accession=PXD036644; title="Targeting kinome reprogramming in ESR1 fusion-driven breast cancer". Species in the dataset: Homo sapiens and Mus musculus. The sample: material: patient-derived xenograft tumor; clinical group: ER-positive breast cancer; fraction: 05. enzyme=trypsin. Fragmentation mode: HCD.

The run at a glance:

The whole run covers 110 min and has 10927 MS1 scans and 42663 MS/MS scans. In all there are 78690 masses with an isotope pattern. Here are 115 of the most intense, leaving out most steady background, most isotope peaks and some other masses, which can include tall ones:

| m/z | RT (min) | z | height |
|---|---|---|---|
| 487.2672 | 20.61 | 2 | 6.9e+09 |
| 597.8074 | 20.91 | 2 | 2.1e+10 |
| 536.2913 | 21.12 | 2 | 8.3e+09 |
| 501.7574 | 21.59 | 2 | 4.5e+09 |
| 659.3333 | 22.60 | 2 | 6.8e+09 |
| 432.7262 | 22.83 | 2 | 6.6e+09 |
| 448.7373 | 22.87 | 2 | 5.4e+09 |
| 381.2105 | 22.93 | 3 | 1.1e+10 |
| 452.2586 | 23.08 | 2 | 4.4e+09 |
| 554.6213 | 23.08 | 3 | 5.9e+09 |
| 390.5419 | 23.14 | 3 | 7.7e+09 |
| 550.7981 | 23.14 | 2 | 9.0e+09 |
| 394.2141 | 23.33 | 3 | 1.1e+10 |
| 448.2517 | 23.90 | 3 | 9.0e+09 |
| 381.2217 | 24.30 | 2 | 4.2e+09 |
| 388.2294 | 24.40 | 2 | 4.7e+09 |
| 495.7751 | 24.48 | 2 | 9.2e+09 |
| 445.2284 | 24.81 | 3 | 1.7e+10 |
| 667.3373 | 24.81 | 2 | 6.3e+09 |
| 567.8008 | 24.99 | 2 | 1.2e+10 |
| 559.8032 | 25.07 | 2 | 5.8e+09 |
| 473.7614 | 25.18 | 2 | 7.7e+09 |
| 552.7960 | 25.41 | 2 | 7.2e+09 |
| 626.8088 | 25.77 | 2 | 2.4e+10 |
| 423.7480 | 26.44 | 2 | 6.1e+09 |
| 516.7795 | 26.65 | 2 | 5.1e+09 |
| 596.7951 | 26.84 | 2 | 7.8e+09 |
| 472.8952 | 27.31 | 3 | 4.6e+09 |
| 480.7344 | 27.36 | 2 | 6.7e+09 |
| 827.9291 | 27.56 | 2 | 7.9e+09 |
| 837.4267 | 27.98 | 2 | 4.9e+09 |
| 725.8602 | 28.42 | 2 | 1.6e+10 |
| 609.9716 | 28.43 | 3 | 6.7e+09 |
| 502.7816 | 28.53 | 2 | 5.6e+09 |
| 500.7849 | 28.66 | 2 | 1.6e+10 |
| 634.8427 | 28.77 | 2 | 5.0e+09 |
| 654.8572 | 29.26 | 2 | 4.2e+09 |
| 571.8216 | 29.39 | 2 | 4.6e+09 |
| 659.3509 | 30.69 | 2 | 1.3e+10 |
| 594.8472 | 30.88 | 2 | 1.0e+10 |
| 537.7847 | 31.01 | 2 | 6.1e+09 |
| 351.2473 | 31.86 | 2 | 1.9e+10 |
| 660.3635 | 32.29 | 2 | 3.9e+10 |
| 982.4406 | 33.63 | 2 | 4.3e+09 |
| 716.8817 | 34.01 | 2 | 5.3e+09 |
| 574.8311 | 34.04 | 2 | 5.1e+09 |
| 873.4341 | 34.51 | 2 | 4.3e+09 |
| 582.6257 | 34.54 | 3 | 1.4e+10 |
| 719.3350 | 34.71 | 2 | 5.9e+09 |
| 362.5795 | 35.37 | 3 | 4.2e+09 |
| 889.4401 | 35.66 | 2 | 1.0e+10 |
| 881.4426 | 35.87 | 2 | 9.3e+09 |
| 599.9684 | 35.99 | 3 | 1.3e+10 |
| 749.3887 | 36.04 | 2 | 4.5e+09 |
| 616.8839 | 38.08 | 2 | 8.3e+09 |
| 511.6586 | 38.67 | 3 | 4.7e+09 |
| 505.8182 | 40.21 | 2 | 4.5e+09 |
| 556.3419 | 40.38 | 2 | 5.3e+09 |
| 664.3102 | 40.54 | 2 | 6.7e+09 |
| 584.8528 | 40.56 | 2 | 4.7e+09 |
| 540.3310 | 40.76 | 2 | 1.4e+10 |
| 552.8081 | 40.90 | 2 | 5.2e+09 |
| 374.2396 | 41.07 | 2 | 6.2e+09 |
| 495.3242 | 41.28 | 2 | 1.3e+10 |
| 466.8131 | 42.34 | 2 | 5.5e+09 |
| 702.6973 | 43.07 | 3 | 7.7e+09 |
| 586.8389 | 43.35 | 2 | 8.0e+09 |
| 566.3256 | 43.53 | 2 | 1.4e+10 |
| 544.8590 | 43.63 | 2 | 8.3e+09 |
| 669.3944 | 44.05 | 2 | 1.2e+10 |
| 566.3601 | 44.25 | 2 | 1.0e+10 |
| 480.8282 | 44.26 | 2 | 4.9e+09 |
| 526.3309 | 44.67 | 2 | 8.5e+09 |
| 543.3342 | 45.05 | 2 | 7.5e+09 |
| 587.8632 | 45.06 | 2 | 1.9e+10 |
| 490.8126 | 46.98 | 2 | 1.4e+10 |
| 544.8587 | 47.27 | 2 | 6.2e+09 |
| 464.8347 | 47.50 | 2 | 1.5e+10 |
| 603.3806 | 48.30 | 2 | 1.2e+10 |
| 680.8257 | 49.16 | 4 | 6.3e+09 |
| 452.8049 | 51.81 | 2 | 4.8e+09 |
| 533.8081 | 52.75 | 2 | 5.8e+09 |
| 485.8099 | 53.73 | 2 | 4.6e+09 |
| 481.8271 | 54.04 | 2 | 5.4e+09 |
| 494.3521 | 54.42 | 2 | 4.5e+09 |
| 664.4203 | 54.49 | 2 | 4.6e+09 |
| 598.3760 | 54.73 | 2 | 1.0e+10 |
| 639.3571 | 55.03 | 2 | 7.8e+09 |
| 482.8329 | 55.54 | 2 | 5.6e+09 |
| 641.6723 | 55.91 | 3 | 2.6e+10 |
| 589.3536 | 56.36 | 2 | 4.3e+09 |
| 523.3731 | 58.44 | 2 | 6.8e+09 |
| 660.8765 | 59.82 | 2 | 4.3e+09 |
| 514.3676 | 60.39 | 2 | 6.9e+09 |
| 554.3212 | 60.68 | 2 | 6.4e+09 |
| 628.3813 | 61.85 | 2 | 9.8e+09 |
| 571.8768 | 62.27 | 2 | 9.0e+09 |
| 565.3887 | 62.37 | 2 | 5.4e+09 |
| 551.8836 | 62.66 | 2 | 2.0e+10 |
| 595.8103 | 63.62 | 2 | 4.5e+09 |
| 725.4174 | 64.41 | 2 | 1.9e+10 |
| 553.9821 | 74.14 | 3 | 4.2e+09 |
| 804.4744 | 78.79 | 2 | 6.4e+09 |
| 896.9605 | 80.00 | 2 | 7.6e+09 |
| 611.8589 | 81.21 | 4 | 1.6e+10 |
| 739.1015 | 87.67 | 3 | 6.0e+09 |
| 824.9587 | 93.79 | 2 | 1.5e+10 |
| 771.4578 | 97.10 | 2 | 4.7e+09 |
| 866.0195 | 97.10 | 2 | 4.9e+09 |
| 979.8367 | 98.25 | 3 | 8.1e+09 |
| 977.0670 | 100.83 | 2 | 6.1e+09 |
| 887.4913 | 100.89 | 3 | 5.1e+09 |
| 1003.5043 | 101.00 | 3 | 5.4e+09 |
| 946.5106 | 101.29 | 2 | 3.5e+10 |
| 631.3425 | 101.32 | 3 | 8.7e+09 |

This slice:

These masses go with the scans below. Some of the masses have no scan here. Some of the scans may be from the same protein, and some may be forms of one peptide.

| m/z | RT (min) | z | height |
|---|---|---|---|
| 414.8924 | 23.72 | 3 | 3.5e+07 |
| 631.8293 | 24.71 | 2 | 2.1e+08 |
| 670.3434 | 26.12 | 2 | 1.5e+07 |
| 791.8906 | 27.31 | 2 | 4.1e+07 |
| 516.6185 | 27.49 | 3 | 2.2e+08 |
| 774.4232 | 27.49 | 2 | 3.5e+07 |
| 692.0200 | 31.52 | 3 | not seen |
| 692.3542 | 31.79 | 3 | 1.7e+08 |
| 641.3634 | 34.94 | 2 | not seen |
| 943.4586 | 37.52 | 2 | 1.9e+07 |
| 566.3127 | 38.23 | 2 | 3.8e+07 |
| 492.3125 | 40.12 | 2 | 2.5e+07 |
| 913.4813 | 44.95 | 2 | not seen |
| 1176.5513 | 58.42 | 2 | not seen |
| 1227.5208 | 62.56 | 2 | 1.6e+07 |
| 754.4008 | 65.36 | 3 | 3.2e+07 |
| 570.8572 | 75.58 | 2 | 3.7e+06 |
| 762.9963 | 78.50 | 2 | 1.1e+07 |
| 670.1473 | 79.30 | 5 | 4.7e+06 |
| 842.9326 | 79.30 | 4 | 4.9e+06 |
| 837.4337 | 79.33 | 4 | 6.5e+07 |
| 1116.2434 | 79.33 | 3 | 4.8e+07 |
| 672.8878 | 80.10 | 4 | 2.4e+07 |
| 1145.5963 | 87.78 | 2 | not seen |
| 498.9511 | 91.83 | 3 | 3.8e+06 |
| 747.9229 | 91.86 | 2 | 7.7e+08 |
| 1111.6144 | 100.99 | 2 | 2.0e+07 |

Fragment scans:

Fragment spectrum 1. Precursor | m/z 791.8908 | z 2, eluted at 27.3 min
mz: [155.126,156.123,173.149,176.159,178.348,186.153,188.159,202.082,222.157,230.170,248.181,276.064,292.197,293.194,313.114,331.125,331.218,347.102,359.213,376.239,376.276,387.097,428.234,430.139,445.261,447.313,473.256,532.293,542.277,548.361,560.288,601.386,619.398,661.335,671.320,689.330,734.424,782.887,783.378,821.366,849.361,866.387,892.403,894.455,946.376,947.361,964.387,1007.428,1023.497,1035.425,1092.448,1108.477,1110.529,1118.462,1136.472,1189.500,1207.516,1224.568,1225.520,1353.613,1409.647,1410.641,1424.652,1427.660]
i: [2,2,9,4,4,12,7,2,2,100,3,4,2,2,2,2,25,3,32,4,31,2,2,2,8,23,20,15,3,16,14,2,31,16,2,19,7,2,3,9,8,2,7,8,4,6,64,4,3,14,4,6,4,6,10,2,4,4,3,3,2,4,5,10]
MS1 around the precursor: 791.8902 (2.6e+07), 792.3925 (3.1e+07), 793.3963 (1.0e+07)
Peak annotations: 376.276 is y1; 447.313 is y2; 548.361 is y3; 619.398 is y4; 734.424 is y5; 894.455 is y6; 1023.497 is y7; 1110.529 is y8; 1224.568 is y9; 359.213 is b1; 473.256 is b2; 560.288 is b3; 689.330 is b4; 849.361 is b5; 964.387 is b6; 1035.425 is b7; 1136.472 is b8; 1207.516 is b9; 601.386 is y4-H2O; 542.277 is b3-H2O; 671.320 is b4-H2O; 946.376 is b6-H2O; 947.361 is b6-NH3; 1118.462 is b8-H2O; 1189.500 is b9-H2O; 331.218 is a1; 445.261 is a2; 532.293 is a3; 661.335 is a4; 821.366 is a5; 1007.428 is a7; 1108.477 is a8; 782.887 is precursor-H2O 2+; 783.378 is precursor-NH3 2+; 202.082 is internal-NS; 276.064 is internal-C(+57.02)D; 313.114 is internal-NSE-H2O; 331.125 is internal-NSE; 347.102 is internal-C(+57.02)DA; 230.170 is intact tag
Rank 1: (+229.16)-ENSEC(+57.02)DATAK(+229.16) (confidence 99%)
Source protein: Sortilin (SORT1, Q99523)

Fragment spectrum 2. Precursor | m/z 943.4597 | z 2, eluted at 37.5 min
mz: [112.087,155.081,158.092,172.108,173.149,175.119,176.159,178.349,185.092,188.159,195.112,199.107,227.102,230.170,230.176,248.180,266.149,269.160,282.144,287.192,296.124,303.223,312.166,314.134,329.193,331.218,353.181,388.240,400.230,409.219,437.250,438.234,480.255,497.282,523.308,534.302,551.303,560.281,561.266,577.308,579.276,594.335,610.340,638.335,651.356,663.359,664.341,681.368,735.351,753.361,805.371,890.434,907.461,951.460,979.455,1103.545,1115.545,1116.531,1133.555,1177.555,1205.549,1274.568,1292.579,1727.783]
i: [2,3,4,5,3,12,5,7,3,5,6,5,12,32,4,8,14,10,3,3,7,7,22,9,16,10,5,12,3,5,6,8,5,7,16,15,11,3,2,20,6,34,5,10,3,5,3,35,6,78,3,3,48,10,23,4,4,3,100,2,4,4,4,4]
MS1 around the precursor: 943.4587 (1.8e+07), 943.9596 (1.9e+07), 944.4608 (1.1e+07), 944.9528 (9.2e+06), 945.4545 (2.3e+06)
Peak annotations: 175.119 is y1; 329.193 is y3; 400.230 is y4; 497.282 is y5; 594.335 is y6; 681.368 is y7; 907.461 is y9; 1133.555 is y11; 331.218 is b1; 388.240 is b2; 551.303 is b3; 638.335 is b4; 753.361 is b5; 979.455 is b7; 1205.549 is b9; 1292.579 is b10; 158.092 is y1-NH3; 312.166 is y3-NH3; 480.255 is y5-NH3; 577.308 is y6-NH3; 663.359 is y7-H2O; 664.341 is y7-NH3; 890.434 is y9-NH3; 1115.545 is y11-H2O; 1116.531 is y11-NH3; 735.351 is b5-H2O; 1274.568 is b10-H2O; 303.223 is a1; 523.308 is a3; 610.340 is a4; 951.460 is a7; 1177.555 is a9; 155.081 is internal-PG; 185.092 is internal-SP; 195.112 is internal-PP; 199.107 is internal-PE-CO; 227.102 is internal-PE; 266.149 is internal-PPA; 282.144 is internal-SPP; 296.124 is internal-PES-H2O; 314.134 is internal-PES; 353.181 is internal-SPPA; 579.276 is internal-PESPPA; 112.087 is Imm-R-NH3; 230.170 is intact tag
Rank 1: (+229.16)-TGYSDPEPESPPAPGR (confidence 99%)
Source protein: Lipase maturation factor 1 (LMF1, Q96S06)

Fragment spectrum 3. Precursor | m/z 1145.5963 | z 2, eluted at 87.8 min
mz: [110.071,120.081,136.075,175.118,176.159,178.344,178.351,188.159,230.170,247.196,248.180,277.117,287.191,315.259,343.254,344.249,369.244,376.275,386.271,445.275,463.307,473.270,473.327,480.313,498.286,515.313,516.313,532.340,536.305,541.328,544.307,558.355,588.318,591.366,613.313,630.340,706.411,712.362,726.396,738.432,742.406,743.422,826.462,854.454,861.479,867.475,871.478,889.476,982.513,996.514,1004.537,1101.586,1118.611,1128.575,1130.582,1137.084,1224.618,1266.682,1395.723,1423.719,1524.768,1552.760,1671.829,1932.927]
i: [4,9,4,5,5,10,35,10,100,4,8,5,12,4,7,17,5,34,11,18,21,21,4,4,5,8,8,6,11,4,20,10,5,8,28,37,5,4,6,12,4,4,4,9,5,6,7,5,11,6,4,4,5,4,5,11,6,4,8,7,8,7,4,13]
Peak annotations: 376.275 is y1; 536.305 is y2; 706.411 is y4; 287.191 is b1; 473.270 is b2; 544.307 is b3; 742.406 is b5; 889.476 is b6; 1004.537 is y7-CH4SO; 1224.618 is y9-CH4SO; 445.275 is a2; 516.313 is a3; 861.479 is a6; 1137.084 is precursor-NH3 2+; 120.081 is Imm-F; 136.075 is Imm-Y; 230.170 is intact tag
Rank 1: (+229.16)-GWAPTFLGYSM(+15.99)QGLC(+57.02)K(+229.16) (confidence 90%)
Source protein: Solute carrier family 25 member 3 (SLC25A3, Q00325)
Looks chimeric with: (+229.16)-REDIQQFFEEFQSK(+229.16)/2 at m/z 1145.10, with 463.307 is y2; 515.313 is b2; 591.366 is y3; 630.340 is b3; 738.432 is y4; 743.422 is b4; 867.475 is y5; 871.478 is b5; 996.514 is y6

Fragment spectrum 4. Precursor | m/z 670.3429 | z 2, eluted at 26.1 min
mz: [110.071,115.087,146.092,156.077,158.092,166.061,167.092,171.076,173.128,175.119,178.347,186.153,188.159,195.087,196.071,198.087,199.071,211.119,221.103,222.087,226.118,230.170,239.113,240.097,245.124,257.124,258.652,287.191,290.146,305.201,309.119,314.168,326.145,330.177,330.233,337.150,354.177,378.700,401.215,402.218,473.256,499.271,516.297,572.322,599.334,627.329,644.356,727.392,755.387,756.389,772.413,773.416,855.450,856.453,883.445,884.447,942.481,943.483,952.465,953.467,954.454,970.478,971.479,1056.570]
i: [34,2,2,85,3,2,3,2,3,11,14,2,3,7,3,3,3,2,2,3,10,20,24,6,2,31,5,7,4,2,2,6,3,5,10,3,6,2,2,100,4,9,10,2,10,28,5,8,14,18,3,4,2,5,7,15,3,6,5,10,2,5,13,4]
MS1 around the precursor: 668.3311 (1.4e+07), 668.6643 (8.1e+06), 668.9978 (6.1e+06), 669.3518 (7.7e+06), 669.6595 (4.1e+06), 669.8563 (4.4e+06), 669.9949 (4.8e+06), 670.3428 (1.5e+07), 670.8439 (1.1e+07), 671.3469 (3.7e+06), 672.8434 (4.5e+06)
Peak annotations: 156.077 is y1; 257.124 is y2; 287.191 is b1; 402.218 is b2; 499.271 is b3; 627.329 is b4; 755.387 is b5; 883.445 is b6; 970.478 is b7; 239.113 is y2-H2O; 952.465 is b7-H2O; 599.334 is a4; 727.392 is a5; 855.450 is a6; 942.481 is a7; 226.118 is internal-PQ; 354.177 is internal-PQQ; 110.071 is Imm-H; 230.170 is intact tag
Rank 1: (+229.16)-GDPQQQSITH (confidence 99%)
Source protein: Transcriptional regulator QRICH1 (QRICH1, Q2TAL8)

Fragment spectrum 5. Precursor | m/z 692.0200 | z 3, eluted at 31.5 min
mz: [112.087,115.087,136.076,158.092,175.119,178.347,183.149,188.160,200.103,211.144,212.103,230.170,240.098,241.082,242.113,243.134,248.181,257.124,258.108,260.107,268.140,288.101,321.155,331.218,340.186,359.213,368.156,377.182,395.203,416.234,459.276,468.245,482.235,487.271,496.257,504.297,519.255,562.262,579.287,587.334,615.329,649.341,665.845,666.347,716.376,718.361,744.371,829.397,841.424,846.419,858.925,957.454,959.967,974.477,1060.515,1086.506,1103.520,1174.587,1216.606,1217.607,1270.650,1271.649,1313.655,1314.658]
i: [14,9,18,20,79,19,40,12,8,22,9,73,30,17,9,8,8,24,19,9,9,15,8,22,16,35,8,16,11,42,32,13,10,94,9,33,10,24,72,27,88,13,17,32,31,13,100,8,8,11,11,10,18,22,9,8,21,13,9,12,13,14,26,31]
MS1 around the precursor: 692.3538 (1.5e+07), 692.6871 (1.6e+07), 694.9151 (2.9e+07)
Peak annotations: 175.119 is y1; 395.203 is y3; 482.235 is y4; 579.287 is y5; 496.257 is y8 2+; 665.845 is y11 2+; 359.213 is b1; 416.234 is b2; 487.271 is b3; 615.329 is b4; 744.371 is b5; 841.424 is b6; 158.092 is y1-NH3; 321.155 is y2-NH3; 562.262 is y5-NH3; 718.361 is y6-NH3; 846.419 is y7-NH3; 974.477 is y8-NH3; 1103.520 is y9-NH3; 1216.606 is y10-NH3; 1313.655 is y11-NH3; 331.218 is a1; 459.276 is a3; 587.334 is a4; 716.376 is a5; 183.149 is internal-PL-CO; 200.103 is internal-AQ; 211.144 is internal-PL; 240.098 is internal-QE-H2O; 242.113 is internal-PSG; 243.134 is internal-LE; 257.124 is internal-QQ; 258.108 is internal-QE; 340.186 is internal-EPL; 468.245 is internal-QEPL; 112.087 is Imm-R-NH3; 136.076 is Imm-Y; 230.170 is intact tag; 1217.607 is y10-NH3 isotope; 1314.658 is y11-NH3 isotope
Rank 1: (+229.16)-EGAQEPLEQQRPSGYR (confidence 99%)
Source protein: Immunoglobulin superfamily member 1 (IGSF1, Q8N6C5)

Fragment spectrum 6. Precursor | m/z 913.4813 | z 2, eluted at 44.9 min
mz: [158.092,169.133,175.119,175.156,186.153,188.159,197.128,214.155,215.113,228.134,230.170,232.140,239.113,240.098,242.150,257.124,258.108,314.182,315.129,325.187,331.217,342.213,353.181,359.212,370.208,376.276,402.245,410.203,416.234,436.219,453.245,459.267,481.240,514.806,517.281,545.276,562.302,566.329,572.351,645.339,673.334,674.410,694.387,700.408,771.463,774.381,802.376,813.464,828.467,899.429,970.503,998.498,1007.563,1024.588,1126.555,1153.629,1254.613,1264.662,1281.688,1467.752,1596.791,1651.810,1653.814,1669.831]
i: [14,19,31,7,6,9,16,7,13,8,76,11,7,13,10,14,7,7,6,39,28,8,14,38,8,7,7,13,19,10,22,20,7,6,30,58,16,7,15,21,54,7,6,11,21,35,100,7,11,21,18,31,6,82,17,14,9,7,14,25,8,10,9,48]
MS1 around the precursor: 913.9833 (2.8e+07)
Peak annotations: 175.119 is y1; 232.140 is y2; 402.245 is y4; 459.267 is y5; 572.351 is y6; 700.408 is y7; 828.467 is y8; 1024.588 is y10; 1153.629 is y11; 1281.688 is y12; 1467.752 is y14; 359.212 is b1; 416.234 is b2; 545.276 is b3; 673.334 is b4; 802.376 is b5; 899.429 is b6; 998.498 is b7; 1126.555 is b8; 1254.613 is b9; 158.092 is y1-NH3; 215.113 is y2-NH3; 314.182 is y3-NH3; 1007.563 is y10-NH3; 1264.662 is y12-NH3; 331.217 is a1; 517.281 is a3; 645.339 is a4; 774.381 is a5; 970.503 is a7; 169.133 is internal-PV-CO; 197.128 is internal-PV; 214.155 is internal-QL-CO; 228.134 is internal-VQ; 240.098 is internal-EQ-H2O; 242.150 is internal-QL; 257.124 is internal-QQ; 258.108 is internal-EQ; 315.129 is internal-GEQ; 325.187 is internal-PVQ; 370.208 is internal-QQL; 453.245 is internal-PVQQ; 566.329 is internal-PVQQL; 230.170 is intact tag
Rank 1: (+229.16)-EGEQEPVQQLGAVGR (confidence 99%)
Source protein: Immunoglobulin superfamily member 1 (IGSF1, Q8N6C5)

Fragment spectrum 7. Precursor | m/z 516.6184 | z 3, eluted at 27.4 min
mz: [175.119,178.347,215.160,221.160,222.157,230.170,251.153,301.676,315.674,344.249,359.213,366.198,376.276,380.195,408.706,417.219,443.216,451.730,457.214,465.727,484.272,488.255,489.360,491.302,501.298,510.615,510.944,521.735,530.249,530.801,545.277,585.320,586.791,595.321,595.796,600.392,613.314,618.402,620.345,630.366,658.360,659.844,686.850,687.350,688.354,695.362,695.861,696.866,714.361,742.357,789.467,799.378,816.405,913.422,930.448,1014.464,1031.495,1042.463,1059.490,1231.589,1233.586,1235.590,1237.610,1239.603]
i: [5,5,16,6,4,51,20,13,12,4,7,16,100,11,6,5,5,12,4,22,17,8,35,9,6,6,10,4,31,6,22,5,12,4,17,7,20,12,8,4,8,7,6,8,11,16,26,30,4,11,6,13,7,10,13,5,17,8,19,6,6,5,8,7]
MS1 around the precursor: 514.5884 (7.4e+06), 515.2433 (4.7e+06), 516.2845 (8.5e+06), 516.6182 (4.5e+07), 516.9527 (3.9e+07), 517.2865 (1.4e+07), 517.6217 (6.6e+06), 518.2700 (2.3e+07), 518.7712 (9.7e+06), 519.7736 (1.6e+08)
Peak annotations: 376.276 is y1; 489.360 is y2; 618.402 is y3; 789.467 is y5; 501.298 is b2; 251.153 is b2 2+; 315.674 is b3 2+; 380.195 is b4 2+; 816.405 is b5; 408.706 is b5 2+; 930.448 is b6; 465.727 is b6 2+; 1059.490 is b7; 530.249 is b7 2+; 586.791 is b8 2+; 600.392 is y3-H2O; 484.272 is b2-NH3; 613.314 is b3-NH3; 742.357 is b4-NH3; 799.378 is b5-NH3; 913.422 is b6-NH3; 457.214 is b6-NH3 2+; 1042.463 is b7-NH3; 521.735 is b7-NH3 2+; 1031.495 is a7; 510.615 is precursor-H2O 3+; 510.944 is precursor-NH3 3+; 230.170 is intact tag
Rank 1: (+229.16)-RDEEGNEIK(+229.16) (confidence 99%)
Source protein: RNA polymerase-associated protein LEO1 (LEO1, Q8WVC0)

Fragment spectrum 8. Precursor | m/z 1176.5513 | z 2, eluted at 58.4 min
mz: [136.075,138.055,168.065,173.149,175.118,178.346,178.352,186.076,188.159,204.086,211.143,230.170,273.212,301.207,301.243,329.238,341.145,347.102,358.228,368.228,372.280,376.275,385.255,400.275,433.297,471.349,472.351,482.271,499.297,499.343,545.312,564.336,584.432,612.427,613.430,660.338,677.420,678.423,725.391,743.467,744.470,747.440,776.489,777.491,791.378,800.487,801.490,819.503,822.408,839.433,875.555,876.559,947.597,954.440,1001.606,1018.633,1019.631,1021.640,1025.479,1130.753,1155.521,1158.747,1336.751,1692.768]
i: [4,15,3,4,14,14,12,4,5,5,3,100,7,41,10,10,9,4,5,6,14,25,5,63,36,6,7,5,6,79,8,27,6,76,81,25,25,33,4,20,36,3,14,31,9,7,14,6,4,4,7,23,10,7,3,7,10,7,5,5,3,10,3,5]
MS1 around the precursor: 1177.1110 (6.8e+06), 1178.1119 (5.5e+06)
Peak annotations: 175.118 is y1; 385.255 is y3; 499.297 is y4; 725.391 is y6; 839.433 is y7; 329.238 is b1; 545.312 is b3; 660.338 is b4; 791.378 is b5; 954.440 is b6; 1025.479 is b7; 368.228 is y3-NH3; 482.271 is y4-NH3; 822.408 is y7-NH3; 301.243 is a1; 136.075 is Imm-Y; 230.170 is intact tag
Rank 1: (+229.16)-VTDDMYAEQTENPENPLR picked at isotope +1 (confidence 80%) / (+229.16)-VTDDMYAEQ(+0.98)TENPENPLR (confidence 5%)
Source protein: Transcriptional regulator QRICH1 (QRICH1, Q2TAL8)

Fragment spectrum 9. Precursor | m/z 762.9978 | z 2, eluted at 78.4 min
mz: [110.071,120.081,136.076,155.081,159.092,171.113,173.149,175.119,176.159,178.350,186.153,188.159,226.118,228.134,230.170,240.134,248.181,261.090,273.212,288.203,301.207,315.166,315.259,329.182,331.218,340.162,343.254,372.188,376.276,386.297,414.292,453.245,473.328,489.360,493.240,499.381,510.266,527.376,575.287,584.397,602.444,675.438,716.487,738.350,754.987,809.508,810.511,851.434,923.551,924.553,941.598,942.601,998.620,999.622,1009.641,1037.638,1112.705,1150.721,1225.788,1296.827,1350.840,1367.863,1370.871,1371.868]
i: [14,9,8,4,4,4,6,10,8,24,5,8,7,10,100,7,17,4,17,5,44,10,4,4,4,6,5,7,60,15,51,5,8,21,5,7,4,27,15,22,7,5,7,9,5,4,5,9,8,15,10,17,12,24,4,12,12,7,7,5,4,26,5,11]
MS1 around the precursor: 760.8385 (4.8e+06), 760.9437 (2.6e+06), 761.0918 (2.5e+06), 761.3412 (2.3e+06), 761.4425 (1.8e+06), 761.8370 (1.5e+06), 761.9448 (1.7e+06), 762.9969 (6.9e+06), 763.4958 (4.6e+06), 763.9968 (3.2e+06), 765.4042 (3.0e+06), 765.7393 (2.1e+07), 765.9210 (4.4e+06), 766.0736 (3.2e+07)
Peak annotations: 376.276 is y1; 489.360 is y2; 602.444 is y3; 716.487 is y4; 941.598 is y6; 998.620 is y7; 301.207 is b1; 414.292 is b2; 527.376 is b3; 584.397 is b4; 809.508 is b6; 923.551 is b7; 273.212 is a1; 386.297 is a2; 499.381 is a3; 340.162 is internal-PQN; 453.245 is internal-PQNL; 230.170 is intact tag
Rank 1: (+229.16)-ALLGPQNLIK(+229.16) (confidence 99%)
Source protein: Rho guanine nucleotide exchange factor 37 (ARHGEF37, A1IGU5)

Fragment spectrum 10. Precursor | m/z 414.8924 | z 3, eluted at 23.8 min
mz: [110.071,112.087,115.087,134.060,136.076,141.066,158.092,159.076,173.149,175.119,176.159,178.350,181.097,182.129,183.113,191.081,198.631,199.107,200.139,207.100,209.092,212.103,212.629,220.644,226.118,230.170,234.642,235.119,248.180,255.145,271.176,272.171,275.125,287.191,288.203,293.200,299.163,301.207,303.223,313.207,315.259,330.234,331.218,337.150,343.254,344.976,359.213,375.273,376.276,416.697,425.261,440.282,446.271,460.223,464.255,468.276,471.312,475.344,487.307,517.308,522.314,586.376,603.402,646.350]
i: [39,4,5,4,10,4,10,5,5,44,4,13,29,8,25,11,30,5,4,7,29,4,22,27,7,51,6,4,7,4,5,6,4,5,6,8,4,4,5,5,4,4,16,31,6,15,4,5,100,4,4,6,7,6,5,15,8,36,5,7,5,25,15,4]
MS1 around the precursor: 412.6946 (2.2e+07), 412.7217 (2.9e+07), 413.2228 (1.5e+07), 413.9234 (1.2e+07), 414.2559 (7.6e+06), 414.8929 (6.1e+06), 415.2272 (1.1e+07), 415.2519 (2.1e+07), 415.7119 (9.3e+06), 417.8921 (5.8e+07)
Peak annotations: 175.119 is y1; 288.203 is y2; 446.271 is y4; 517.308 is y5; 646.350 is y6; 331.218 is b1; 468.276 is b2; 234.642 is b2 2+; 299.163 is b3 2+; 158.092 is y1-NH3; 271.176 is y2-NH3; 303.223 is a1; 440.282 is a2; 110.071 is Imm-H; 112.087 is Imm-R-NH3; 230.170 is intact tag
Rank 1: (+229.16)-THEEASALR (confidence 99%)
Source protein: Neurobeachin-like protein 1 (NBEAL1, Q6ZS30)

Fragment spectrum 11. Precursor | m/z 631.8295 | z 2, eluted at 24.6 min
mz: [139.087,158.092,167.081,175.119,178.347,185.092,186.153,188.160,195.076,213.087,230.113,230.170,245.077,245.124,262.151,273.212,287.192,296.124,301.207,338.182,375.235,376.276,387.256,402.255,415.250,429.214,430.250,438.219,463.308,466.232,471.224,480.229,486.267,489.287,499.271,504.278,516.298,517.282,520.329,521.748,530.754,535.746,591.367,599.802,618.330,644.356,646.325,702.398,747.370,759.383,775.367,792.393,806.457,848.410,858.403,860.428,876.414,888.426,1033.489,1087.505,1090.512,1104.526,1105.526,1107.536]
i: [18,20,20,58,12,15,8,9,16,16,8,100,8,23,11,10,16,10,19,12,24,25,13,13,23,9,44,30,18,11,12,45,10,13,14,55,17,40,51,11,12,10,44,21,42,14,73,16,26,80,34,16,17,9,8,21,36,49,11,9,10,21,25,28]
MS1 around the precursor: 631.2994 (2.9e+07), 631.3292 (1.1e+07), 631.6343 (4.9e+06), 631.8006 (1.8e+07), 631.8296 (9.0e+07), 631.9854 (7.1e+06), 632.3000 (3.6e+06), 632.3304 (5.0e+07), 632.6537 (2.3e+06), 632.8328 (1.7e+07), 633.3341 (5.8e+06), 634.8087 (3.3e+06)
Peak annotations: 175.119 is y1; 262.151 is y2; 375.235 is y3; 504.278 is y4; 747.370 is y6; 848.410 is y7; 287.192 is b1; 415.250 is b2; 516.298 is b3; 644.356 is b4; 759.383 is b5; 888.426 is b6; 158.092 is y1-NH3; 245.124 is y2-NH3; 486.267 is y4-H2O; 480.229 is y8-NH3 2+; 499.271 is b3-NH3; 387.256 is a2; 860.428 is a6; 230.170 is intact tag
Rank 1: (+229.16)-GQTQDEISR (confidence 99%)
Source protein: KH homology domain-containing protein 4 (KHDC4, Q7Z7F0)

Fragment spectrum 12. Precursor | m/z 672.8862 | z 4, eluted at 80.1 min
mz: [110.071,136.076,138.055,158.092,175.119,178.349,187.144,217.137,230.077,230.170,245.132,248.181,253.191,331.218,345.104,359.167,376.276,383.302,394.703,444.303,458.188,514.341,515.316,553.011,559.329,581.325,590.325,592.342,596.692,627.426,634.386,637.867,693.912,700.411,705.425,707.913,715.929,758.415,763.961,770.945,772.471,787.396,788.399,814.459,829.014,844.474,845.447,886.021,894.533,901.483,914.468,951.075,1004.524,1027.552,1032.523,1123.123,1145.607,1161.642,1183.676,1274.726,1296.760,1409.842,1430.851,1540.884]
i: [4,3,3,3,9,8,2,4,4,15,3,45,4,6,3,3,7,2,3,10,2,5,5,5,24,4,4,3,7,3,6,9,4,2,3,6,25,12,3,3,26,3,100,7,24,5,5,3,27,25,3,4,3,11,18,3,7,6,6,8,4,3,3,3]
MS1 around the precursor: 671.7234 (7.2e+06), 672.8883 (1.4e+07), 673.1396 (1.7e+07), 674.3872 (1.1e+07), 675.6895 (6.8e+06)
Peak annotations: 175.119 is y1; 1430.851 is y11; 715.929 is y11 2+; 772.471 is y12 2+; 515.316 is y12 3+; 829.014 is y13 2+; 553.011 is y13 3+; 894.533 is y14 2+; 596.692 is y14 3+; 951.075 is y15 2+; 634.386 is y15 3+; 1123.123 is y18 2+; 331.218 is b1; 444.303 is b2; 559.329 is b3; 788.399 is b5; 901.483 is b6; 1032.523 is b7; 1145.607 is b8; 158.092 is y1-NH3; 763.961 is y12-NH3 2+; 886.021 is y14-NH3 2+; 1004.524 is a7; 217.137 is internal-IM-CO; 230.077 is internal-DN; 245.132 is internal-IM; 345.104 is internal-DND; 458.188 is internal-LDND; 230.170 is intact tag
Rank 1: (+229.16)-TLDNDIMLIK(+229.16)LSSP(+15.99)VTLNAR (confidence 90%)
Source protein: trypsin (Try10, Q792Z1, Mus musculus)

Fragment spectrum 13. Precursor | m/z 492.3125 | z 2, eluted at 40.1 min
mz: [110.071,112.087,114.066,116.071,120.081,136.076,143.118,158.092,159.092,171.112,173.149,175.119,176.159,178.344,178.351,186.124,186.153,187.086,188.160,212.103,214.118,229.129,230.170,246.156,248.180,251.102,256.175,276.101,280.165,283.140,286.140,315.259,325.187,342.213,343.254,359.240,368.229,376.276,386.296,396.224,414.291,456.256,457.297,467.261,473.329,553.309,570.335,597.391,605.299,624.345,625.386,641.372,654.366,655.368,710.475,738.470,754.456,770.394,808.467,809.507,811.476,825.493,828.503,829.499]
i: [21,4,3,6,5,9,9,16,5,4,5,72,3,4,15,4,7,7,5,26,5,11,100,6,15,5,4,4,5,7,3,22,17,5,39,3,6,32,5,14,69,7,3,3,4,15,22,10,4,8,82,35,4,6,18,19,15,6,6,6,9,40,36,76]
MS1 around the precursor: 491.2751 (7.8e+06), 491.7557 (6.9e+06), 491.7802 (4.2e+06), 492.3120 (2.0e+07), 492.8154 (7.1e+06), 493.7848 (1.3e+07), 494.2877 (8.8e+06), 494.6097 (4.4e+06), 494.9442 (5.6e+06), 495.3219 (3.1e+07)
Peak annotations: 175.119 is y1; 246.156 is y2; 359.240 is y3; 570.335 is y5; 641.372 is y6; 343.254 is b1; 414.291 is b2; 625.386 is b4; 738.470 is b5; 809.507 is b6; 158.092 is y1-NH3; 229.129 is y2-NH3; 342.213 is y3-NH3; 456.256 is y4-NH3; 553.309 is y5-NH3; 624.345 is y6-NH3; 315.259 is a1; 386.296 is a2; 597.391 is a4; 710.475 is a5; 212.103 is internal-PN; 283.140 is internal-APN; 325.187 is internal-PNL; 396.224 is internal-APNL; 112.087 is Imm-R-NH3; 230.170 is intact tag
Rank 1: (+229.16)-IAPNLAR (confidence 95%)
Source protein: D-glucuronyl C5-epimerase (GLCE, O94923)

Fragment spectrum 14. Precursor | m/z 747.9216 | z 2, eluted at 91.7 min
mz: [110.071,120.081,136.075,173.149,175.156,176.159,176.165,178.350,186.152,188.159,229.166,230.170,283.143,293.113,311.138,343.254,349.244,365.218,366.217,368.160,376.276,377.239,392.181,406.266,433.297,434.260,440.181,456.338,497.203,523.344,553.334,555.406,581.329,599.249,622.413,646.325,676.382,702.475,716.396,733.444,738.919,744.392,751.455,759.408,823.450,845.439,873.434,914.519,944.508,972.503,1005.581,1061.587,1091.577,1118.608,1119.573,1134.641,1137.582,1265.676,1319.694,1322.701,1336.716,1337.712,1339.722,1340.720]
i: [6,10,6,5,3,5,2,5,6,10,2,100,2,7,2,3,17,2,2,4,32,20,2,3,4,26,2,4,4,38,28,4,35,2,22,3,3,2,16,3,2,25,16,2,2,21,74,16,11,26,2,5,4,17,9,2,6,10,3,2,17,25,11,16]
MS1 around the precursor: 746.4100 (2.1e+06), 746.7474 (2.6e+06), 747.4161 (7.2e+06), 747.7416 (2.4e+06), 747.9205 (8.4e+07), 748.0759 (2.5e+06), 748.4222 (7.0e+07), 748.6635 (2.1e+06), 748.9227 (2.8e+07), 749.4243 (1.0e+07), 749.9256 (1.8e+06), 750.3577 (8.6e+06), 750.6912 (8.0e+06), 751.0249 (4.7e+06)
Peak annotations: 376.276 is y1; 523.344 is y2; 622.413 is y3; 751.455 is y4; 914.519 is y5; 1061.587 is y6; 1118.608 is y7; 377.239 is b1; 434.260 is b2; 581.329 is b3; 744.392 is b4; 873.434 is b5; 972.503 is b6; 1119.573 is b7; 733.444 is y4-H2O; 349.244 is a1; 406.266 is a2; 553.334 is a3; 716.396 is a4; 845.439 is a5; 944.508 is a6; 1091.577 is a7; 738.919 is precursor-H2O 2+; 283.143 is internal-FY-CO; 293.113 is internal-YE; 311.138 is internal-FY; 368.160 is internal-GFY; 392.181 is internal-YEV; 440.181 is internal-FYE; 497.203 is internal-GFYE; 120.081 is Imm-F; 136.075 is Imm-Y; 230.170 is intact tag
Rank 1: (+229.16)-FGFYEVFK(+229.16) (confidence 99%)
Source protein: Solute carrier family 25 member 3 (SLC25A3, Q00325)

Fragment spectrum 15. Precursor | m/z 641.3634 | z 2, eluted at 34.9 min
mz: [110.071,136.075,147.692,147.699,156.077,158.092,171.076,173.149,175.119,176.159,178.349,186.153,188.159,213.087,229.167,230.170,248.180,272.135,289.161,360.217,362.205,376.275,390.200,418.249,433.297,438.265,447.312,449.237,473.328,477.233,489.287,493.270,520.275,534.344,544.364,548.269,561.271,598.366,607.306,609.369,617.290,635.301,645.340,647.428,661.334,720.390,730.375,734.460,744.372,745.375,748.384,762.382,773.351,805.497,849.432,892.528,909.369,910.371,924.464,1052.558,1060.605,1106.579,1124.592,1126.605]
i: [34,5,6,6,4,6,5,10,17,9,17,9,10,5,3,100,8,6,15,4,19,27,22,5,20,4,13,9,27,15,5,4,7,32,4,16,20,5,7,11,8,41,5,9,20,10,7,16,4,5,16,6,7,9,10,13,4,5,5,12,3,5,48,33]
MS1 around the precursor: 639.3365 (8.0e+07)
Peak annotations: 376.275 is y1; 433.297 is y2; 534.344 is y3; 647.428 is y4; 734.460 is y5; 805.497 is y6; 892.528 is y7; 390.200 is b1; 477.233 is b2; 548.269 is b3; 635.301 is b4; 748.384 is b5; 849.432 is b6; 617.290 is b4-H2O; 730.375 is b5-H2O; 362.205 is a1; 449.237 is a2; 520.275 is a3; 607.306 is a4; 720.390 is a5; 230.170 is intact tag
Rank 1: (+229.16)-C(+57.02)SASITGK(+229.16) (confidence 99%)
Source protein: Chloride channel accessory 3A2 (Clca3a2, Q9EQR4, Mus musculus)

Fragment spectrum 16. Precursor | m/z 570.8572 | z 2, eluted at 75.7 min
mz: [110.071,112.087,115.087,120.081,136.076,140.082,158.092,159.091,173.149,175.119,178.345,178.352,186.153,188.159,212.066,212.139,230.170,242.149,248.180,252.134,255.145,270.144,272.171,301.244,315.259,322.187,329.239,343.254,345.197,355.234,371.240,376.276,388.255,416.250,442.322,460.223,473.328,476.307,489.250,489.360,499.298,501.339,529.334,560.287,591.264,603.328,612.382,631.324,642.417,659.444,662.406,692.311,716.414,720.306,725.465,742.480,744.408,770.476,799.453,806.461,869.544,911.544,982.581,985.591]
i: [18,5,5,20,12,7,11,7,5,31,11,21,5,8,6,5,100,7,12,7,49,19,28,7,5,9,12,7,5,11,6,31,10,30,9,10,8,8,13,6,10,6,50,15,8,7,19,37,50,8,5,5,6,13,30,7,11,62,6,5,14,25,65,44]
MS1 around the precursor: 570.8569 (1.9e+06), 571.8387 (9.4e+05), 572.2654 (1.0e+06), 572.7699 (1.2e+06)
Peak annotations: 175.119 is y1; 272.171 is y2; 371.240 is y3; 499.298 is y4; 612.382 is y5; 725.465 is y6; 416.250 is b1; 529.334 is b2; 642.417 is b3; 770.476 is b4; 869.544 is b5; 158.092 is y1-NH3; 255.145 is y2-NH3; 388.255 is a1; 501.339 is a2; 742.480 is a4; 355.234 is internal-IIQ; 112.087 is Imm-R-NH3; 159.091 is Imm-W; 230.170 is intact tag
Rank 1: (+229.16)-WIIQVPR (confidence 99%)
Source protein: AMP deaminase 3 (AMPD3, Q01432)

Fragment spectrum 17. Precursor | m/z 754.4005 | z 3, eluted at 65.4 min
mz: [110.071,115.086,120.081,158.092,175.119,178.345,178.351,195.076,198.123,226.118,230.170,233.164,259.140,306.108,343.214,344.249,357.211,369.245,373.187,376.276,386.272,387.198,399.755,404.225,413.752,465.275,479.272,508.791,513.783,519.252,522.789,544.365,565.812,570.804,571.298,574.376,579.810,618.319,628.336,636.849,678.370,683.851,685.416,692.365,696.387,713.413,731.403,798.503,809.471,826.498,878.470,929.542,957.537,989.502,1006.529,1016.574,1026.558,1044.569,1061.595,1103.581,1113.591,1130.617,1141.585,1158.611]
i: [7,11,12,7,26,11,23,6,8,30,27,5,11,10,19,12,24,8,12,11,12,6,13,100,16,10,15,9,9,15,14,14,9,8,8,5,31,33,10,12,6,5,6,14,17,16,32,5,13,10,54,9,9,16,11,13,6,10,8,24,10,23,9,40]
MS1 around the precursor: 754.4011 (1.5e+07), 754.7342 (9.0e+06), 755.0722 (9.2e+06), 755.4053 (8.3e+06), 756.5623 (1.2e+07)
Peak annotations: 175.119 is y1; 404.225 is y4; 519.252 is y5; 618.319 is y6; 731.403 is y7; 878.470 is y8; 1006.529 is y9; 1103.581 is y10; 386.272 is b1; 713.413 is b4; 357.211 is b4 2+; 826.498 is b5; 413.752 is b5 2+; 957.537 is b6; 479.272 is b6 2+; 1044.569 is b7; 522.789 is b7 2+; 1158.611 is b8; 579.810 is b8 2+; 628.336 is b9 2+; 692.365 is b10 2+; 158.092 is y1-NH3; 259.140 is y2-NH3; 387.198 is y4-NH3; 989.502 is y9-NH3; 696.387 is b4-NH3; 809.471 is b5-NH3; 1026.558 is b7-H2O; 513.783 is b7-H2O 2+; 1141.585 is b8-NH3; 570.804 is b8-H2O 2+; 571.298 is b8-NH3 2+; 683.851 is b10-NH3 2+; 685.416 is a4; 798.503 is a5; 929.542 is a6; 1016.574 is a7; 1130.617 is a8; 198.123 is internal-PQ-CO; 226.118 is internal-PQ; 373.187 is internal-PQF; 120.081 is Imm-F; 230.170 is intact tag
Rank 1: (+229.16)-RPTELMSNPQFIVDGATR (confidence 99%)
Source protein: Calpain-1 catalytic subunit (Capn1, O35350, Mus musculus)

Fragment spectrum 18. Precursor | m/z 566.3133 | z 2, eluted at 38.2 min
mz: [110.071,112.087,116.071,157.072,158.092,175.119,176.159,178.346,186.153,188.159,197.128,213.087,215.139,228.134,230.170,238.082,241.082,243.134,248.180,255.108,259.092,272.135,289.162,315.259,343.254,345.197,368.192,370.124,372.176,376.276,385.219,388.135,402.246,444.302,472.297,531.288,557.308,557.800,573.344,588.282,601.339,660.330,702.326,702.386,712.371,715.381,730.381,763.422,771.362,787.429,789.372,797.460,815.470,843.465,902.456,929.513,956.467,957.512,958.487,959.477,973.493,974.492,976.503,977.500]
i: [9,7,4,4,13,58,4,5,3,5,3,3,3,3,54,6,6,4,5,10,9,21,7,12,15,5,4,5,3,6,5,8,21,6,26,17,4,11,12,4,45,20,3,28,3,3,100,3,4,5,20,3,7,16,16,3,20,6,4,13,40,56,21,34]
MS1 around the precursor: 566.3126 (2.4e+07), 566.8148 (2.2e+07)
Peak annotations: 175.119 is y1; 289.162 is y2; 402.246 is y3; 531.288 is y4; 660.330 is y5; 789.372 is y6; 343.254 is b1; 472.297 is b2; 601.339 is b3; 730.381 is b4; 843.465 is b5; 957.512 is b6; 158.092 is y1-NH3; 272.135 is y2-NH3; 385.219 is y3-NH3; 771.362 is y6-H2O; 712.371 is b4-H2O; 315.259 is a1; 444.302 is a2; 573.344 is a3; 702.386 is a4; 815.470 is a5; 929.513 is a6; 557.308 is precursor-H2O 2+; 557.800 is precursor-NH3 2+; 215.139 is internal-EI-CO; 228.134 is internal-IN; 241.082 is internal-EE-H2O; 243.134 is internal-EI; 259.092 is internal-EE; 370.124 is internal-EEE-H2O; 372.176 is internal-EEI; 388.135 is internal-EEE; 112.087 is Imm-R-NH3; 230.170 is intact tag
Rank 1: (+229.16)-LEEEINR (confidence 99%)
Source protein: Receptor-type tyrosine-protein phosphatase alpha (PTPRA, P18433)

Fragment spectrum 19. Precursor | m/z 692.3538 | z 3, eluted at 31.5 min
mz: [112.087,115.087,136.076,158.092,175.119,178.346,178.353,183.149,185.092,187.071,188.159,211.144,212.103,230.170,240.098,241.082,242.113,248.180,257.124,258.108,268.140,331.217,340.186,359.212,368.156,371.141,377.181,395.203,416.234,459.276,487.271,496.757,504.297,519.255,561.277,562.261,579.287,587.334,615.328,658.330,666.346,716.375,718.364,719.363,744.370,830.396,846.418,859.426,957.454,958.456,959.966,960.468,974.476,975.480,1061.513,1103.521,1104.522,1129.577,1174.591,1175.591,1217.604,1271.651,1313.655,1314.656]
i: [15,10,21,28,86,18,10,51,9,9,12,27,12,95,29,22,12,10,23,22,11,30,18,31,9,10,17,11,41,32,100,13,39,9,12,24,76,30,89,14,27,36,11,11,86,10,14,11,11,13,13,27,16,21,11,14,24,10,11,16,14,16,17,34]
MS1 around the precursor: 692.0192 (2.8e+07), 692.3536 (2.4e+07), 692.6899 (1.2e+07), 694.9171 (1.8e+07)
Peak annotations: 175.119 is y1; 395.203 is y3; 579.287 is y5; 359.212 is b1; 416.234 is b2; 487.271 is b3; 615.328 is b4; 744.370 is b5; 158.092 is y1-NH3; 561.277 is y5-H2O; 562.261 is y5-NH3; 718.364 is y6-NH3; 846.418 is y7-NH3; 974.476 is y8-NH3; 1103.521 is y9-NH3; 1313.655 is y11-NH3; 331.217 is a1; 459.276 is a3; 587.334 is a4; 716.375 is a5; 183.149 is internal-PL-CO; 185.092 is internal-PS; 211.144 is internal-PL; 240.098 is internal-QE-H2O; 242.113 is internal-PSG; 257.124 is internal-QQ; 258.108 is internal-QE; 340.186 is internal-EPL; 112.087 is Imm-R-NH3; 136.076 is Imm-Y; 230.170 is intact tag; 719.363 is y6-NH3 isotope; 975.480 is y8-NH3 isotope; 1104.522 is y9-NH3 isotope; 1314.656 is y11-NH3 isotope
Rank 1: (+229.16)-EGAQEPLEQQRPSGYR picked at isotope +1 (confidence 90%)
Source protein: Immunoglobulin superfamily member 1 (IGSF1, Q8N6C5)

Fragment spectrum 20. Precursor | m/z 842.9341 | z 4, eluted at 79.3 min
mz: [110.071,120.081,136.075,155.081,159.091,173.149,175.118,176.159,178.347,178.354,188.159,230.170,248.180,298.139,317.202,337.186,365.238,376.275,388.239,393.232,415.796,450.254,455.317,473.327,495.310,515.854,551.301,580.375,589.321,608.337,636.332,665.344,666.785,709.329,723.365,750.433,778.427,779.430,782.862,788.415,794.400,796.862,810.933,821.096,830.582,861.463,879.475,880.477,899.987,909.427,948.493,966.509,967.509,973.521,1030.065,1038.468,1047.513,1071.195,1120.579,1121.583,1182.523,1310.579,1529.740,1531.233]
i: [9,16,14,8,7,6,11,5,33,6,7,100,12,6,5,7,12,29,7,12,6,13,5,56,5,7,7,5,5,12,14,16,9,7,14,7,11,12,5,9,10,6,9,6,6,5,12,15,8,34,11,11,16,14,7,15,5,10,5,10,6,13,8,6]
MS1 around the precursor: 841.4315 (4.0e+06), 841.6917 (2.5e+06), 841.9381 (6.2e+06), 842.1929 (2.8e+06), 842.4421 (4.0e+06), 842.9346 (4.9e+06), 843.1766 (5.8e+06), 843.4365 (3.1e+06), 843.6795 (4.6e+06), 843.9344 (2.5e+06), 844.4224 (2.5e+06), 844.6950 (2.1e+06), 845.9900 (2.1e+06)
Peak annotations: 376.275 is y1; 473.327 is y2; 830.582 is y3; 415.796 is y3 2+; 515.854 is y5 2+; 580.375 is y6 2+; 899.987 is y11 2+; 973.521 is y12 2+; 1030.065 is y13 2+; 393.232 is b1; 450.254 is b2; 636.332 is b3; 723.365 is b4; 794.400 is b5; 909.427 is b6; 1038.468 is b7; 1182.523 is b9; 1310.579 is b10; 455.317 is y2-H2O; 365.238 is a1; 608.337 is a3; 120.081 is Imm-F; 136.075 is Imm-Y; 159.091 is Imm-W; 230.170 is intact tag
Rank 1: (+229.16)-YGWSADESGQIFIC(+57.02)SQEESIK(+229.16)PK(+229.16) plus a sodium ion in place of a proton (+21.982 Da), site not determined (confidence 90%)
Source protein: Eukaryotic translation initiation factor 3 subunit K (EIF3K, Q9UBQ5)

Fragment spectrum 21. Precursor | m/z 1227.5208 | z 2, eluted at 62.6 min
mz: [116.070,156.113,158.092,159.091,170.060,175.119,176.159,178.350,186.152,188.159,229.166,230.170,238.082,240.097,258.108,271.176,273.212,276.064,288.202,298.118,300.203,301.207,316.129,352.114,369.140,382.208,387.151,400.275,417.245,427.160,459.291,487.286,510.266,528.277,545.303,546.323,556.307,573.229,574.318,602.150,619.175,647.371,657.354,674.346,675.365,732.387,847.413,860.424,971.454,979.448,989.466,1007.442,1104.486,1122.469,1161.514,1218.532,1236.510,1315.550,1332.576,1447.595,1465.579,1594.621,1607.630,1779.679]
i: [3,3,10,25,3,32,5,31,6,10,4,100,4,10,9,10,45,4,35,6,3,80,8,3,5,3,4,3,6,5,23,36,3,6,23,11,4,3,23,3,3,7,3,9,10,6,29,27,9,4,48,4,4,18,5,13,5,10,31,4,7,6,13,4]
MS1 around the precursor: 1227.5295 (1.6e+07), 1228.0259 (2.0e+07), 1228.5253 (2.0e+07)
Peak annotations: 175.119 is y1; 288.202 is y2; 417.245 is y3; 545.303 is y4; 674.346 is y5; 860.424 is y6; 989.466 is y7; 1104.486 is y8; 1161.514 is y9; 1218.532 is y10; 1332.576 is y11; 1447.595 is y12; 1607.630 is y13; 1779.679 is y15; 301.207 is b1; 487.286 is b2; 574.318 is b3; 675.365 is b4; 732.387 is b5; 847.413 is b6; 1007.442 is b7; 1122.469 is b8; 1236.510 is b9; 1465.579 is b12; 1594.621 is b13; 158.092 is y1-NH3; 271.176 is y2-NH3; 528.277 is y4-NH3; 971.454 is y7-H2O; 1315.550 is y11-NH3; 556.307 is b3-H2O; 657.354 is b4-H2O; 273.212 is a1; 459.291 is a2; 546.323 is a3; 647.371 is a4; 979.448 is a7; 240.097 is internal-EQ-H2O; 258.108 is internal-EQ; 276.064 is internal-DC(+57.02); 298.118 is internal-EW-H2O; 316.129 is internal-EW; 369.140 is internal-EQE-H2O; 387.151 is internal-EQE; 573.229 is internal-EWEQ; 159.091 is Imm-W; 230.170 is intact tag
Rank 1: (+229.16)-AWSTGDC(+57.02)DNGGDEWEQEIR (confidence 99%)
Source protein: Serine/threonine-protein phosphatase CPPED1 (CPPED1, Q9BRF8)

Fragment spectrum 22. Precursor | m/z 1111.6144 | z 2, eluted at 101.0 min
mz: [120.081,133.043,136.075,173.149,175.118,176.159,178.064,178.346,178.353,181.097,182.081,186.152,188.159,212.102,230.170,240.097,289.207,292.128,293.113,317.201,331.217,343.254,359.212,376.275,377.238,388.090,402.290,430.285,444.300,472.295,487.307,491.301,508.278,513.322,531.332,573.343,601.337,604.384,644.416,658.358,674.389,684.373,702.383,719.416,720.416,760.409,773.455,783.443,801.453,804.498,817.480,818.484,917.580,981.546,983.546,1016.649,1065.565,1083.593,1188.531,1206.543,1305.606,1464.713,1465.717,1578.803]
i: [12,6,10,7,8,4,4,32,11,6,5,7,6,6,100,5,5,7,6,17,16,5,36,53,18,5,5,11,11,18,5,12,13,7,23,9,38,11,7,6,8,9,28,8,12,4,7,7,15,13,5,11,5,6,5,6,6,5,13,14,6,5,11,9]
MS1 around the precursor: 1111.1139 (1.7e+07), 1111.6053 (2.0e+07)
Peak annotations: 175.118 is y1; 760.409 is y7; 1464.713 is y15; 317.201 is b1; 430.285 is b2; 531.332 is b3; 644.416 is b4; 513.322 is b3-H2O; 289.207 is a1; 402.290 is a2; 120.081 is Imm-F; 133.043 is Imm-C(cam); 230.170 is intact tag; 1465.717 is y15 isotope
Rank 1: (+229.16)-SITIIGGGFLGSELAC(+57.02)ALGR picked at isotope +1 (confidence 90%)
Source protein: Apoptosis-inducing factor 1, mitochondrial (AIFM1, O95831)

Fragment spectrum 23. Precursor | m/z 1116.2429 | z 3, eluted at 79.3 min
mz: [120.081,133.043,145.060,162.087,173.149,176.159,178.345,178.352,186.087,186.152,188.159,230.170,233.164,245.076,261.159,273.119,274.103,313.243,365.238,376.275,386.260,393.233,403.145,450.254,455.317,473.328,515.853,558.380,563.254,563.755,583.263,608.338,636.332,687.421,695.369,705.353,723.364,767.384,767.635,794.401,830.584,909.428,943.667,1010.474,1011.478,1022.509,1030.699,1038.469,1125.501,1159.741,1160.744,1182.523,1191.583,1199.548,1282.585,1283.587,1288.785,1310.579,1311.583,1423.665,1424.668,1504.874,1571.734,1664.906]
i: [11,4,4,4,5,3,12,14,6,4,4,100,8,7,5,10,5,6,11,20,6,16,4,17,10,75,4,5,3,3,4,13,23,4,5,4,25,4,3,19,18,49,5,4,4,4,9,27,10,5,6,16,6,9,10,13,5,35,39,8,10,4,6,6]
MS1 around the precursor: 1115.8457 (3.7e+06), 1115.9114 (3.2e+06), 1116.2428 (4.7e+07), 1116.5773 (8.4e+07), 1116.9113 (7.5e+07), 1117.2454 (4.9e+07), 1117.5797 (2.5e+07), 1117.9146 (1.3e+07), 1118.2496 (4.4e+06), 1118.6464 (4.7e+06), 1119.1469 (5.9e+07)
Against scan 20, this peptide measures about 22.00 Da lighter. Shared peaks include that scan's b6, b7, b9, b10, y1, y2, y3 and y5 2+.
Peak annotations: 376.275 is y1; 473.328 is y2; 830.584 is y3; 943.667 is y4; 1030.699 is y5; 515.853 is y5 2+; 1159.741 is y6; 1288.785 is y7; 393.233 is b1; 450.254 is b2; 636.332 is b3; 723.364 is b4; 794.401 is b5; 909.428 is b6; 1038.469 is b7; 1125.501 is b8; 1182.523 is b9; 1310.579 is b10; 1423.665 is b11; 455.317 is y2-H2O; 705.353 is b4-H2O; 365.238 is a1; 608.338 is a3; 695.369 is a4; 1010.474 is a7; 1282.585 is a10; 145.060 is internal-SG; 186.087 is internal-GQ; 233.164 is internal-IF-CO; 245.076 is internal-DE; 261.159 is internal-IF; 273.119 is internal-SGQ; 274.103 is internal-SAD; 403.145 is internal-SADE; 558.380 is internal-SIK(+229.16); 687.421 is internal-ESIK(+229.16); 120.081 is Imm-F; 133.043 is Imm-C(cam); 230.170 is intact tag; 1011.478 is a7 isotope; 1160.744 is y6 isotope; 1283.587 is a10 isotope; 1311.583 is b10 isotope; 1424.668 is b11 isotope
Rank 1: (+229.16)-YGWSADESGQIFIC(+57.02)SQEESIK(+229.16)PK(+229.16) (confidence 99%)
Source protein: Eukaryotic translation initiation factor 3 subunit K (EIF3K, Q9UBQ5)

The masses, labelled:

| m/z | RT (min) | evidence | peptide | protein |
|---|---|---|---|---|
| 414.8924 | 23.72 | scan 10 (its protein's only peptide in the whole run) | (+229.16)-THEEASALR | NBEAL1 (rests on one peptide) |
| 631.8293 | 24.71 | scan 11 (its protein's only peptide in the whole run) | (+229.16)-GQTQDEISR | KHDC4 (rests on one peptide) |
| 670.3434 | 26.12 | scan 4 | (+229.16)-GDPQQQSITH | QRICH1 |
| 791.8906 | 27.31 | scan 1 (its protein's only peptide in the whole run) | (+229.16)-ENSEC(+57.02)DATAK(+229.16) | SORT1 (rests on one peptide) |
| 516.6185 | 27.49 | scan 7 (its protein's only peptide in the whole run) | (+229.16)-RDEEGNEIK(+229.16) | LEO1 (rests on one peptide) |
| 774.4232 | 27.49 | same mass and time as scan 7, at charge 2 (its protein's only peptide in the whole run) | (+229.16)-RDEEGNEIK(+229.16) | LEO1 (rests on one peptide) |
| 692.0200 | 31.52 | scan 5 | (+229.16)-EGAQEPLEQQRPSGYR | IGSF1 |
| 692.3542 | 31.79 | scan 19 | (+229.16)-EGAQEPLEQQRPSGYR picked at isotope +1 | IGSF1 |
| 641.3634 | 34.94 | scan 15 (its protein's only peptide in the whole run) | (+229.16)-C(+57.02)SASITGK(+229.16) | Clca3a2 (rests on one peptide) |
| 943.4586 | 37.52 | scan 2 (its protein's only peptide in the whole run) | (+229.16)-TGYSDPEPESPPAPGR | LMF1 (rests on one peptide) |
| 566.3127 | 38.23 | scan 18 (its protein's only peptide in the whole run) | (+229.16)-LEEEINR | PTPRA (rests on one peptide) |
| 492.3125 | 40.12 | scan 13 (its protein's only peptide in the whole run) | (+229.16)-IAPNLAR | GLCE (rests on one peptide) |
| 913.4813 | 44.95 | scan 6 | (+229.16)-EGEQEPVQQLGAVGR | IGSF1 |
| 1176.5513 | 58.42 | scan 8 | (+229.16)-VTDDMYAEQTENPENPLR picked at isotope +1 (uncertain) | QRICH1 |
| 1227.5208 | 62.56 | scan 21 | (+229.16)-AWSTGDC(+57.02)DNGGDEWEQEIR | CPPED1 |
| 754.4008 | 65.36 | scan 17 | (+229.16)-RPTELMSNPQFIVDGATR | Capn1 |
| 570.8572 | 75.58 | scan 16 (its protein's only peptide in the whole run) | (+229.16)-WIIQVPR | AMPD3 (rests on one peptide) |
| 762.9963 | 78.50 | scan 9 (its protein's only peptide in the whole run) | (+229.16)-ALLGPQNLIK(+229.16) | ARHGEF37 (rests on one peptide) |
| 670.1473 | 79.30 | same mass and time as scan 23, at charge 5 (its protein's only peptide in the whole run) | (+229.16)-YGWSADESGQIFIC(+57.02)SQEESIK(+229.16)PK(+229.16) | EIF3K (rests on one peptide) |
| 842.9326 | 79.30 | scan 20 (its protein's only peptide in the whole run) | (+229.16)-YGWSADESGQIFIC(+57.02)SQEESIK(+229.16)PK(+229.16) and a sodium ion in place of a proton (+21.982 Da), position not fixed by the fragments | EIF3K (rests on one peptide) |
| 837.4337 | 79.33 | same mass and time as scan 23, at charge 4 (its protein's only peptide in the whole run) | (+229.16)-YGWSADESGQIFIC(+57.02)SQEESIK(+229.16)PK(+229.16) | EIF3K (rests on one peptide) |
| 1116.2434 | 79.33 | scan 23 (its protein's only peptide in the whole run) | (+229.16)-YGWSADESGQIFIC(+57.02)SQEESIK(+229.16)PK(+229.16) | EIF3K (rests on one peptide) |
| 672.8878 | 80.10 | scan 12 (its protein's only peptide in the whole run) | (+229.16)-TLDNDIMLIK(+229.16)LSSP(+15.99)VTLNAR | Try10 (rests on one peptide) |
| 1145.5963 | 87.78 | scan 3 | (+229.16)-GWAPTFLGYSM(+15.99)QGLC(+57.02)K(+229.16) | SLC25A3 |
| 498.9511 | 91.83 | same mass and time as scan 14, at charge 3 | (+229.16)-FGFYEVFK(+229.16) | SLC25A3 |
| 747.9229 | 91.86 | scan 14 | (+229.16)-FGFYEVFK(+229.16) | SLC25A3 |
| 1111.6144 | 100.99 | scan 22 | (+229.16)-SITIIGGGFLGSELAC(+57.02)ALGR picked at isotope +1 | AIFM1 |

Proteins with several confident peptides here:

- Scans 3 and 14: 2 peptides of Solute carrier family 25 member 3 (SLC25A3, Q00325). These scans cover residues 122-145 of its 362 residues.
- Scans 4 and 8: 2 peptides of Transcriptional regulator QRICH1 (QRICH1, Q2TAL8). These scans cover residues 320-329 and 683-700 of its 776 residues.
- Scans 5, 6 and 19: 2 peptides of Immunoglobulin superfamily member 1 (IGSF1, Q8N6C5). These scans cover residues 717-731 and 1101-1116 of its 1336 residues.